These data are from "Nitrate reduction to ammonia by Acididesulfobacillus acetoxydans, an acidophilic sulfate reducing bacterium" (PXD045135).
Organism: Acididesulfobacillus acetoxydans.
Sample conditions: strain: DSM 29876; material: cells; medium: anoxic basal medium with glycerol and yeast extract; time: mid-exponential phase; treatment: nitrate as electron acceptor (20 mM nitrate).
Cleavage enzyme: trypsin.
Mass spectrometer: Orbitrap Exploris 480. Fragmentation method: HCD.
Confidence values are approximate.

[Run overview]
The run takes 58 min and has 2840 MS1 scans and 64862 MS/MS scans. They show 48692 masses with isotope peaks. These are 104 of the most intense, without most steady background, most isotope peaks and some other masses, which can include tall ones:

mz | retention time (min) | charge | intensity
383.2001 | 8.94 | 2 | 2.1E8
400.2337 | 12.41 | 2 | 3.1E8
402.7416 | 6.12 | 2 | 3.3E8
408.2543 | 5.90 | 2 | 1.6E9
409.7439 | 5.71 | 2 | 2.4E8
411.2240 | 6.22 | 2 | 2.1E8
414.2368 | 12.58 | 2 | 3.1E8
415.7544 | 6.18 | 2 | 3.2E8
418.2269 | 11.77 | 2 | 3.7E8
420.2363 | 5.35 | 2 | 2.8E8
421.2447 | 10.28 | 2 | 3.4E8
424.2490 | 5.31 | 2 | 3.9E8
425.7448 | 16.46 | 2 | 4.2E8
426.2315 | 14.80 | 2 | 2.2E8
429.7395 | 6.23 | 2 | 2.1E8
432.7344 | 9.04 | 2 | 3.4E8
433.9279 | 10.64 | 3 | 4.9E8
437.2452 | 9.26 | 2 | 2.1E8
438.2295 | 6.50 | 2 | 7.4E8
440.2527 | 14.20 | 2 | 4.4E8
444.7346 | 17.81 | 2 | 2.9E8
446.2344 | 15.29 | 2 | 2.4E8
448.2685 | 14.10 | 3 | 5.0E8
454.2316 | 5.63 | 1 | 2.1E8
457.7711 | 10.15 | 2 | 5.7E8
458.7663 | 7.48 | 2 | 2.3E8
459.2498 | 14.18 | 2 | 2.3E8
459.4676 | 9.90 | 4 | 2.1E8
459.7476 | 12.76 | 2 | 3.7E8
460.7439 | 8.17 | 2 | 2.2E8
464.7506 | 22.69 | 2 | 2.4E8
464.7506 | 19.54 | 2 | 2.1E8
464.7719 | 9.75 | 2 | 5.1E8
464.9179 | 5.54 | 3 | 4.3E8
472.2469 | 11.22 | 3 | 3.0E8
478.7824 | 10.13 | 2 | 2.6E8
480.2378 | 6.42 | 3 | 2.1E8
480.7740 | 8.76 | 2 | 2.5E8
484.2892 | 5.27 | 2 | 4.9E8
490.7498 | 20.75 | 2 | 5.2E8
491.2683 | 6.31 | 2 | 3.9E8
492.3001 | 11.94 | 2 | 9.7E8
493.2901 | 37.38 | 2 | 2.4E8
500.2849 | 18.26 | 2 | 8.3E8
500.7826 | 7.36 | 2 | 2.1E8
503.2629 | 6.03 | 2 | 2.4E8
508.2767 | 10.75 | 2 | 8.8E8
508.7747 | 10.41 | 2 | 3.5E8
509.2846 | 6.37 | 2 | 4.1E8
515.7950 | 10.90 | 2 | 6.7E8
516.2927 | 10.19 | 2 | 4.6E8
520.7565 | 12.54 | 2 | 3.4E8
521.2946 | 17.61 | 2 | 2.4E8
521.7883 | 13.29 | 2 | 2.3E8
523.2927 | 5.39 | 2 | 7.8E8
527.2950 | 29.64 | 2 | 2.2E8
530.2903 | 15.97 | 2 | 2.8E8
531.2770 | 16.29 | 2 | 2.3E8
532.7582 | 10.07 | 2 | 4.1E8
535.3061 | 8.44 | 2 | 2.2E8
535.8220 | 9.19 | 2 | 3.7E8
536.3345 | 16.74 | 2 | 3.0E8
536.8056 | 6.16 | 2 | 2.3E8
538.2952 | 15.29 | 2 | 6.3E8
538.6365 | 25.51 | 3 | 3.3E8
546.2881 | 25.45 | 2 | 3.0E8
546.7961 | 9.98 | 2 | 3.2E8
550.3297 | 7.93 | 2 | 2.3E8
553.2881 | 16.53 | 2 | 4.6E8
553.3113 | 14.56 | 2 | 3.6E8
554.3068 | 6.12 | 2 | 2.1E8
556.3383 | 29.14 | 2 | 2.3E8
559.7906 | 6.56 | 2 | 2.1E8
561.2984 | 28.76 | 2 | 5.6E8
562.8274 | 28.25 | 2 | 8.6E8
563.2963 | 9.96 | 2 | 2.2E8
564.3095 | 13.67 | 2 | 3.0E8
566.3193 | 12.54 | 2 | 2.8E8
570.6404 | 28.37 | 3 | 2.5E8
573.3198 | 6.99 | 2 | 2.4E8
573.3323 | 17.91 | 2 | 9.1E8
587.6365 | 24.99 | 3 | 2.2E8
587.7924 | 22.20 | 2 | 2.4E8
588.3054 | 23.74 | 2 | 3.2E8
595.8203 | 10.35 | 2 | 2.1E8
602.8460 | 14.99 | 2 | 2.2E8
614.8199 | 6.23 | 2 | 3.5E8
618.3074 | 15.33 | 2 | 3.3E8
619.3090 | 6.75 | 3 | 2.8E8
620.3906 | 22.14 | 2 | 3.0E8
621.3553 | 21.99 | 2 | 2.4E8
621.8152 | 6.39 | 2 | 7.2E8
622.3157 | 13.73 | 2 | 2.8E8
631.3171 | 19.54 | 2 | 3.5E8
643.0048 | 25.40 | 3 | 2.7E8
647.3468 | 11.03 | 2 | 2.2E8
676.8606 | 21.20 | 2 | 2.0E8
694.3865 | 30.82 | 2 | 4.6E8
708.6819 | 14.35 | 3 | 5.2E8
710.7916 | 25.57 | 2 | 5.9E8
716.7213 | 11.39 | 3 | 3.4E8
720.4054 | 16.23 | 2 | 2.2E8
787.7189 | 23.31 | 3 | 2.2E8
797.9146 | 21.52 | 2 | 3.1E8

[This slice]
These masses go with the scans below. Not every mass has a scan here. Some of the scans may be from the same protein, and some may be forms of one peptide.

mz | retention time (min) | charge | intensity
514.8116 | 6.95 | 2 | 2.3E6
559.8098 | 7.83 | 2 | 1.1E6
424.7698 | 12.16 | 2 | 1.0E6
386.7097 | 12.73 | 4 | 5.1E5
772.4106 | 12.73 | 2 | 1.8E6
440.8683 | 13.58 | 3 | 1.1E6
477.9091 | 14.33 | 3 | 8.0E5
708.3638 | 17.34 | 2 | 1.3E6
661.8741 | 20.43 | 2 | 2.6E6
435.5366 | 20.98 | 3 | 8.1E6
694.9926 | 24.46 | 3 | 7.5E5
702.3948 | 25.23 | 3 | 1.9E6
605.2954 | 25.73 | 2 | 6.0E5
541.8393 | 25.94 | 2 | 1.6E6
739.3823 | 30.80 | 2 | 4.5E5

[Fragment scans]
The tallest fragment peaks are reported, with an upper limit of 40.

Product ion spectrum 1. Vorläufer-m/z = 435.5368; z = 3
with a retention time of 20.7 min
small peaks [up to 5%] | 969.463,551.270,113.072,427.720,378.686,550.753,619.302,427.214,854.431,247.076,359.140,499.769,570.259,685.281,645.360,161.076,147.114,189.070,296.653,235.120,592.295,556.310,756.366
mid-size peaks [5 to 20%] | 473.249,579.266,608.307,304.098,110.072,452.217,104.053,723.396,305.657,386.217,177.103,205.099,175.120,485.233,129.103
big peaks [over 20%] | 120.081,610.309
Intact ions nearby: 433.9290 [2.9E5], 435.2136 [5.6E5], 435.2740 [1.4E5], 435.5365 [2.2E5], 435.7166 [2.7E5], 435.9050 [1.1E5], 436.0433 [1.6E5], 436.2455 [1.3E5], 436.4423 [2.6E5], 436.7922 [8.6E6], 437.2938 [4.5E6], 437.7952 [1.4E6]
Plausible peptides:
- FGMDMIHSPNR (0.99)
Assigned peaks: 104.053 [imm. M], 110.072 [imm. H], 120.081 [imm. F], 161.076 [int GM-CO], 175.120 [y1+], 177.103 [a2+], 189.070 [int GM], 205.099 [b2+], 247.076 [int MD], 296.653 [y5-H2O++], 304.098 [int GMD], 305.657 [y5++], 386.217 [y3+], 427.720 [y7++], 473.249 [y4+], 485.233 [y8++], 550.753 [y9++], 570.259 [y10-H2O++], 579.266 [y10++], 592.295 [y5-H2O+], 610.309 [y5+], 723.396 [y6+], 854.431 [y7+], 969.463 [y8+]

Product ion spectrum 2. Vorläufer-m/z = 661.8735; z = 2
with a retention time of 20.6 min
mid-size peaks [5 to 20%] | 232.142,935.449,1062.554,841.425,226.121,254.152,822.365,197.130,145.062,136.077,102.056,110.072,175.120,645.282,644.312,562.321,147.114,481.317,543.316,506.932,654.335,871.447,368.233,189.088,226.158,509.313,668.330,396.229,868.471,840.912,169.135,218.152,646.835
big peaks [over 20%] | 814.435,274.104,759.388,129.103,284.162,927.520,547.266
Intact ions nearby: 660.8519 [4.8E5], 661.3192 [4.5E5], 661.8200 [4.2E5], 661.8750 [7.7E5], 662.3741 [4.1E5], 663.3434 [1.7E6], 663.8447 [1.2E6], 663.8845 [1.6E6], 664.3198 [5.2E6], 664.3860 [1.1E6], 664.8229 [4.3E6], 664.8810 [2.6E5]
Plausible peptides:
- AAGPVLPSSPALDK (0.90)
Assigned peaks: 129.103 [y1-H2O+], 147.114 [y1+], 226.121 [int AGP], 254.152 [int GPV], 368.233 [a5+], 396.229 [b5+], 481.317 [a6+], 509.313 [b6+], 543.316 [y5+], 562.321 [y11++], 814.435 [y8+], 927.520 [y9+]

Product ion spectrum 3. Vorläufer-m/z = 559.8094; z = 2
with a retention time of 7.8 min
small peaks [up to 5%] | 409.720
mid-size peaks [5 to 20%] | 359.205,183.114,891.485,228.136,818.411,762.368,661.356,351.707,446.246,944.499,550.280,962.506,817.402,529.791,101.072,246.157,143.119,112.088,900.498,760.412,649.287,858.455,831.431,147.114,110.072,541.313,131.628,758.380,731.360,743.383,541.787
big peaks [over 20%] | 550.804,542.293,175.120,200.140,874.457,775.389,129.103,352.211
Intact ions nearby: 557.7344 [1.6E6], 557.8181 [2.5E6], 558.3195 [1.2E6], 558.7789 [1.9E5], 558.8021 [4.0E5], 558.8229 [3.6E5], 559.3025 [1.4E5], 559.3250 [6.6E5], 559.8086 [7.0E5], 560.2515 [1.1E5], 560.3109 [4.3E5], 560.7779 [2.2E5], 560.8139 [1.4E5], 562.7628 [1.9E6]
Plausible peptides:
- QVVNYRPSR (0.85)
Assigned peaks: 101.072 [a1+], 112.088 [imm. R-NH3], 175.120 [y1+], 200.140 [a2+], 228.136 [b2+], 359.205 [y3+], 446.246 [y7++], 550.804 [precursor-H2O++], 743.383 [b6-NH3+], 760.412 [b6+], 775.389 [y6-NH3+], 874.457 [y7-NH3+], 891.485 [y7+], 944.499 [b8+]

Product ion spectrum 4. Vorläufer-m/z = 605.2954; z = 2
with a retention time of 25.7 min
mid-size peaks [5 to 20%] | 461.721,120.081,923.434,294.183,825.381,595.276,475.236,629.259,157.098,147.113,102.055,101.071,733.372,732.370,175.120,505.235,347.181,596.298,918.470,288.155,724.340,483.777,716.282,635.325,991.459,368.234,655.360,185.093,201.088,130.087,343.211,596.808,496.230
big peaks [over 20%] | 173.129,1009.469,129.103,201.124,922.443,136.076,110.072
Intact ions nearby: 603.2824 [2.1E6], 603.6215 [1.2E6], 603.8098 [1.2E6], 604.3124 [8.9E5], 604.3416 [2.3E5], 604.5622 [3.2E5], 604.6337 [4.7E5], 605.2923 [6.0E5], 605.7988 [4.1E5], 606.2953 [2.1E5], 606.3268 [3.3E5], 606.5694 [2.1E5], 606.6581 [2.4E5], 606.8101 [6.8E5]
Plausible peptides:
- TVSPTEWDFK (0.99)
Assigned peaks: 102.055 [imm. E], 120.081 [imm. F], 129.103 [y1-H2O+], 130.087 [y1-NH3+], 147.113 [y1+], 157.098 [int SP-CO], 173.129 [a2+], 185.093 [int SP], 201.124 [b2+], 288.155 [b3+], 294.183 [y2+], 461.721 [y7++], 496.230 [y8-H2O++], 505.235 [y8++], 596.298 [precursor-H2O++], 629.259 [int PTEWD], 724.340 [y5+], 825.381 [y6+], 922.443 [y7+], 991.459 [y8-H2O+], 1009.469 [y8+]

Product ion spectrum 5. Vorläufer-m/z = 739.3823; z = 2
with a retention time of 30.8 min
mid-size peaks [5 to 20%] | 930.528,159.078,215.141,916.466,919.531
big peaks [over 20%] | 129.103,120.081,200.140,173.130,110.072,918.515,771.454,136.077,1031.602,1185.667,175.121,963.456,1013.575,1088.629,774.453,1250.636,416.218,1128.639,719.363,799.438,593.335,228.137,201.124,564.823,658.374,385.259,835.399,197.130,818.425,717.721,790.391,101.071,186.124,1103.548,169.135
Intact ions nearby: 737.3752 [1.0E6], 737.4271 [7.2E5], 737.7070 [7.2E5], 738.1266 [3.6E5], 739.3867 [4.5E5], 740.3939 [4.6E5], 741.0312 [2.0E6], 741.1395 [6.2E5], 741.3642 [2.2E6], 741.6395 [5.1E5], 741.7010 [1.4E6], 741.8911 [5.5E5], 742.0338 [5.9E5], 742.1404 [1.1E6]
Plausible peptides:
- NIFDGLVTTTPDGK (0.90)
Assigned peaks: 120.081 [imm. F], 129.103 [y1-H2O+], 186.124 [y2-H2O+], 200.140 [a2+], 228.137 [b2+], 416.218 [y4+], 719.363 [y7+], 818.425 [y8+], 1103.548 [y11+], 1250.636 [y12+]

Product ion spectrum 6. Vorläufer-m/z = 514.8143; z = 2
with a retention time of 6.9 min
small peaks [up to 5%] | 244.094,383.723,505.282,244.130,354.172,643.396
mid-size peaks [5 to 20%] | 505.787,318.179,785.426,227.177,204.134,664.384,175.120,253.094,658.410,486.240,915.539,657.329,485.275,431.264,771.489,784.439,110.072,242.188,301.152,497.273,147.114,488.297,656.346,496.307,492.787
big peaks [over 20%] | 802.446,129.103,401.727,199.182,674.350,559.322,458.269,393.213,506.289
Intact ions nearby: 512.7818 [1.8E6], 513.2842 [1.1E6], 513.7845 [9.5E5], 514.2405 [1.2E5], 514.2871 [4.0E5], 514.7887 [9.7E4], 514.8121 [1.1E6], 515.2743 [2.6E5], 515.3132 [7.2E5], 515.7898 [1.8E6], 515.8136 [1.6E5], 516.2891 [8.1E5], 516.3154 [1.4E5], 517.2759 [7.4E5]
Plausible peptides:
- LIKDGAINGK (0.99)
Assigned peaks: 129.103 [y1-H2O+], 147.114 [y1+], 199.182 [a2+], 204.134 [y2+], 227.177 [b2+], 242.188 [int IK], 244.094 [int DGA], 244.130 [int KD], 301.152 [y3-NH3+], 318.179 [y3+], 393.213 [y8-NH3++], 401.727 [y8++], 431.264 [y4+], 458.269 [y9++], 485.275 [y5-NH3+], 559.322 [y6+], 656.346 [y7-H2O+], 657.329 [y7-NH3+], 674.350 [y7+], 784.439 [y8-H2O+], 785.426 [y8-NH3+], 802.446 [y8+], 915.539 [y9+]

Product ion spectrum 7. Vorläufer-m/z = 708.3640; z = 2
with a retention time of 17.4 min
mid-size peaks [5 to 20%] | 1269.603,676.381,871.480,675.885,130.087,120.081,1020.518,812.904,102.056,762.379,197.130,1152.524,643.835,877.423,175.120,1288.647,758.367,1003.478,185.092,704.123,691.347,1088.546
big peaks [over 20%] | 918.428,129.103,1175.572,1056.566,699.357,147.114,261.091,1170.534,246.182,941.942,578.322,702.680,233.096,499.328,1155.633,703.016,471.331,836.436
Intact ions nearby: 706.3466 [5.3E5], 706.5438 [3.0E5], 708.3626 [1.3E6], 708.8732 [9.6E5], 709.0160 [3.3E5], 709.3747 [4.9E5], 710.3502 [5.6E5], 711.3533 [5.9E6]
Plausible peptides:
- EMVGQGRPWEVK (0.99)
Assigned peaks: 102.056 [a1+], 129.103 [y1-H2O+], 130.087 [y1-NH3+], 147.114 [y1+], 233.096 [a2+], 246.182 [y2+], 261.091 [b2+], 578.322 [y10++], 643.835 [y11++], 699.357 [precursor-H2O++], 758.367 [b7+], 871.480 [y7+], 1056.566 [y9+], 1152.524 [b10-H2O+], 1155.633 [y10+], 1170.534 [b10+], 1269.603 [b11+]

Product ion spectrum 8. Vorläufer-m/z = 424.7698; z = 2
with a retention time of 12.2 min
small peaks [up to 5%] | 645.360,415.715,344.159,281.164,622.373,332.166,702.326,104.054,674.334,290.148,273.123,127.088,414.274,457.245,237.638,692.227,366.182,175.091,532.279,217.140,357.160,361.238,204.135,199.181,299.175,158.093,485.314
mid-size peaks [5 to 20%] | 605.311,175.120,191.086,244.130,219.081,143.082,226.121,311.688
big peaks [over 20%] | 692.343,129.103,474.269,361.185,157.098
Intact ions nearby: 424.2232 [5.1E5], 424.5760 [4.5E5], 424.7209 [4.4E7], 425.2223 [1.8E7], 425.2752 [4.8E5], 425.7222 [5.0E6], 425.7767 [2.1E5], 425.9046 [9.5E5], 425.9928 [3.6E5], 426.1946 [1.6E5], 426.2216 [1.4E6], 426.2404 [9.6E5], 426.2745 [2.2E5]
Plausible peptides: unknown
A peptide near this m/z would explain some peaks: GVSMIADR (2+, m/z 424.72): 157.098 [b2+], 175.120 [y1+], 244.130 [b3+], 290.148 [y2+], 361.185 [y3+], 474.269 [y4+], 605.311 [y5+], 692.343 [y6+]

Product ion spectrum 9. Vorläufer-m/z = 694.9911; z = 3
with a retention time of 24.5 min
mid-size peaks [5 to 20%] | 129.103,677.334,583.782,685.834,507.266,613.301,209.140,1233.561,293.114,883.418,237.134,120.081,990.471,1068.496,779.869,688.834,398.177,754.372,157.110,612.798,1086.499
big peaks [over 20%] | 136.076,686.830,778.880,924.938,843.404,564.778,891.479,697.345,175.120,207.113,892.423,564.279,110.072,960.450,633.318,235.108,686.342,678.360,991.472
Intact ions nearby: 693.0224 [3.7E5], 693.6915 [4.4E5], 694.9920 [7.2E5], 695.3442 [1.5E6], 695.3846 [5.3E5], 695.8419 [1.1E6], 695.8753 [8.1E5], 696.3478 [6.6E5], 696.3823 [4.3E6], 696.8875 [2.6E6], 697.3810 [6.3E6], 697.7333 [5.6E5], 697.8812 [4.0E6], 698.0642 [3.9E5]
Plausible peptides:
- YAYEYQVTGEAFSGGERR (0.90)
Assigned peaks: 120.081 [imm. F], 136.076 [imm. Y], 157.110 [y1-H2O+], 175.120 [y1+], 207.113 [a2+], 235.108 [b2+], 293.114 [int YE], 398.177 [b3+], 583.782 [y11++], 633.318 [y12++], 688.834 [y13-NH3++], 697.345 [y13++], 778.880 [y14++], 843.404 [y15++], 924.938 [y16++], 960.450 [y17++], 990.471 [y9-H2O+], 991.472 [y9-NH3+]
Probable second peptide in the scan: RFYGVMEGQFR (2+, m/z 695.34): 507.266 [y4+], 754.372 [b6+], 883.418 [b7+], 1068.496 [b9+]

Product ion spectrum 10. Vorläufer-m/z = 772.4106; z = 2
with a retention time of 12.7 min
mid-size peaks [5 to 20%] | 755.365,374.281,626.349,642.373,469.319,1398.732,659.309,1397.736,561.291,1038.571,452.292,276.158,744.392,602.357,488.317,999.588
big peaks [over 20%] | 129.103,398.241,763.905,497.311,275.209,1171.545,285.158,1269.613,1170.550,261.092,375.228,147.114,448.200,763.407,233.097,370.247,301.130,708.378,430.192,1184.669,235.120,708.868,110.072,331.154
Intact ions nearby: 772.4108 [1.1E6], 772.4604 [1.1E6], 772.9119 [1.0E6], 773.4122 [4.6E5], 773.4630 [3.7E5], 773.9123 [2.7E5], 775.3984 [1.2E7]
Relative to scan 7, the neutral mass is about 128.09 Da heavier. The peaks in common include scan 7's b2+, b10+, b11+ and y1+. Shifted by that mass, divided by the ion's charge: that scan's y2+ to 374.281 (y3+ here), y7+ to 999.588 (y8+ here), y9+ to 1184.669 (y10+ here), y10++ to 642.373 (y11++ here).
Plausible peptides:
- EMVGQGRPWEVKK (0.99)
Assigned peaks: 129.103 [y1-H2O+], 147.114 [y1+], 233.097 [a2+], 261.092 [b2+], 275.209 [y2+], 285.158 [int VGQ], 374.281 [y3+], 642.373 [y11++], 763.407 [precursor-H2O++], 763.905 [precursor-NH3++], 999.588 [y8+], 1170.550 [b10+], 1171.545 [b10+ 13C], 1184.669 [y10+], 1269.613 [b11+], 1397.736 [y12-NH3+], 1398.732 [y12-NH3+ 13C]

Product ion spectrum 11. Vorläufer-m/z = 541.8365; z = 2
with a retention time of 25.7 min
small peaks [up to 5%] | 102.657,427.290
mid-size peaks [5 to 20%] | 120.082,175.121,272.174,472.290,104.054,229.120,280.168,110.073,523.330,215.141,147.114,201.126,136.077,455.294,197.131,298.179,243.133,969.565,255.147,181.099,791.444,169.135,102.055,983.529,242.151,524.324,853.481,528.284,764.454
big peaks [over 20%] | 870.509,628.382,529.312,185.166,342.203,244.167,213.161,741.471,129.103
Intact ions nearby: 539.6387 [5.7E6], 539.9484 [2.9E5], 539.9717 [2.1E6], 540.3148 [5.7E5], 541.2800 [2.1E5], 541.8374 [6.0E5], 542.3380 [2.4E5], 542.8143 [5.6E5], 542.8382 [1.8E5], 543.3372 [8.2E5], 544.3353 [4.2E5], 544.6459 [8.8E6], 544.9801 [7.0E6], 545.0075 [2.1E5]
Plausible peptides:
- LVEIVGSLPR (0.99)
Assigned peaks: 102.055 [imm. E], 175.121 [y1+], 185.166 [a2+], 201.126 [int SL], 213.161 [b2+], 215.141 [int EI-CO], 229.120 [int VE], 243.133 [int EI], 255.147 [y2-NH3+], 272.174 [y2+], 280.168 [int SLP-H2O], 298.179 [int SLP], 342.203 [b3+], 455.294 [b4+], 472.290 [y4+], 529.312 [y5+], 628.382 [y6+], 741.471 [y7+], 853.481 [y8-NH3+], 870.509 [y8+]

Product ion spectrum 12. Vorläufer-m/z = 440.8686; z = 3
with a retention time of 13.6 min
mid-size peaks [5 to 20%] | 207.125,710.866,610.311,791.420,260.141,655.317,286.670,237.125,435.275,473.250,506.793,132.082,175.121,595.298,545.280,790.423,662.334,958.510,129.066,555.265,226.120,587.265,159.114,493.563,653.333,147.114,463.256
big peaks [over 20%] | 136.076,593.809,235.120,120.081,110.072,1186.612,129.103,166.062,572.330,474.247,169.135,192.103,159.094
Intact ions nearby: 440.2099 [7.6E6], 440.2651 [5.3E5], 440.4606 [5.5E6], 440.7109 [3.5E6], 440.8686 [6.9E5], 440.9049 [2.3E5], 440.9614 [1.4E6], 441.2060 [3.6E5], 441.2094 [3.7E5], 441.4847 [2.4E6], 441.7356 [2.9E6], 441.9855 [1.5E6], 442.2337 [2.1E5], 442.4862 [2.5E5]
Plausible peptides:
- FGM[Oxidation]DMIHSPNR (0.45)
- FGMDM[Oxidation]IHSPNR (0.45)
Assigned peaks (best match): 110.072 [imm. H], 120.081 [imm. F], 175.121 [y1+], 237.125 [y4++], 473.250 [y4+], 555.265 [y10-CH4SO++], 587.265 [y10++], 610.311 [y5+]

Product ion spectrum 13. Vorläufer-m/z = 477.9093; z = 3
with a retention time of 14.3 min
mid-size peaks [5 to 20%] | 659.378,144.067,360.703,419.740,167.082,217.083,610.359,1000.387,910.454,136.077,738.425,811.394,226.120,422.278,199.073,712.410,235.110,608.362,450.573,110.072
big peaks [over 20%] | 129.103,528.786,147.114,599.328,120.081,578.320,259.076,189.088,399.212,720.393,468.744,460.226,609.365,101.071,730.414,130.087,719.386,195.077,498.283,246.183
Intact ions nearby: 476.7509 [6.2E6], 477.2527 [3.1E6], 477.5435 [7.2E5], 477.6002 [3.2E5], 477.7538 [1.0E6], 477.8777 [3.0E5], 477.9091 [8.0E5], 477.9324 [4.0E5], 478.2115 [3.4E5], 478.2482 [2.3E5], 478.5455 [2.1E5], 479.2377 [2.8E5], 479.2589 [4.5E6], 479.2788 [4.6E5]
Relative to scan 7, the neutral mass is about 15.99 Da heavier. Shared peaks include scan 7's y1+, y2+ and y10++.
Plausible peptides:
- EM[Oxidation]VGQGRPWEVK (0.90)
Assigned peaks: 101.071 [imm. Q], 129.103 [y1-H2O+], 130.087 [y1-NH3+], 147.114 [y1+], 246.183 [y2+], 259.076 [b2-H2O+], 399.212 [y6-NH3++], 528.786 [y9++], 578.320 [y10++]

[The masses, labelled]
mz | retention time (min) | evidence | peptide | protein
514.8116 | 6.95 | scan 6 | LIKDGAINGK | Glutathione-binding protein GsiB (A0A8S0X7J9)
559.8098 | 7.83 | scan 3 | QVVNYRPSR | Glutathione-binding protein GsiB (A0A8S0X7J9)
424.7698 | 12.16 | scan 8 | unlabelled | -
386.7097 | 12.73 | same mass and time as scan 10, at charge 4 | EMVGQGRPWEVKK | NADH-quinone oxidoreductase subunit G 2 (A0A8S0VWC8)
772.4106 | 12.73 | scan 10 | EMVGQGRPWEVKK | NADH-quinone oxidoreductase subunit G 2 (A0A8S0VWC8)
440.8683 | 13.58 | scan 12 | FGM[Oxidation]DMIHSPNR (site uncertain) | NADH-quinone oxidoreductase subunit G 2 (A0A8S0VWC8)
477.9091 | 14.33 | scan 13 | EM[Oxidation]VGQGRPWEVK | NADH-quinone oxidoreductase subunit G 2 (A0A8S0VWC8)
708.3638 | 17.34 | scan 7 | EMVGQGRPWEVK | NADH-quinone oxidoreductase subunit G 2 (A0A8S0VWC8)
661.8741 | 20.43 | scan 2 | AAGPVLPSSPALDK | Glutathione-binding protein GsiB (A0A8S0X7J9)
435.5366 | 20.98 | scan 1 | FGMDMIHSPNR | NADH-quinone oxidoreductase subunit G 2 (A0A8S0VWC8)
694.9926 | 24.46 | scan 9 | YAYEYQVTGEAFSGGERR | NADH-quinone oxidoreductase subunit G 2 (A0A8S0VWC8)
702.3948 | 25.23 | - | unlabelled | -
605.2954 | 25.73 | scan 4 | TVSPTEWDFK | Glutathione-binding protein GsiB (A0A8S0X7J9)
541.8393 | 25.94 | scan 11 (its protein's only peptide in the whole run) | LVEIVGSLPR | AMP-dependent synthetase/ligase (A0A8S0W3A0) (rests on one peptide)
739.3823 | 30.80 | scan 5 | NIFDGLVTTTPDGK | Glutathione-binding protein GsiB (A0A8S0X7J9)

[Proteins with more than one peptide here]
- Scans 1, 7, 9, 10, 12 and 13: 4 peptides of NADH-quinone oxidoreductase subunit G 2 (DEACI_0614, A0A8S0VWC8). These scans cover residues 114-131, 211-223 and 268-278 of its 353 residues.
- Scans 2, 3, 4, 5 and 6: 5 peptides of Glutathione-binding protein GsiB (DEACI_3785, A0A8S0X7J9). These scans cover residues 158-171, 182-191, 216-225, 420-433 and 591-599 of its 613 residues.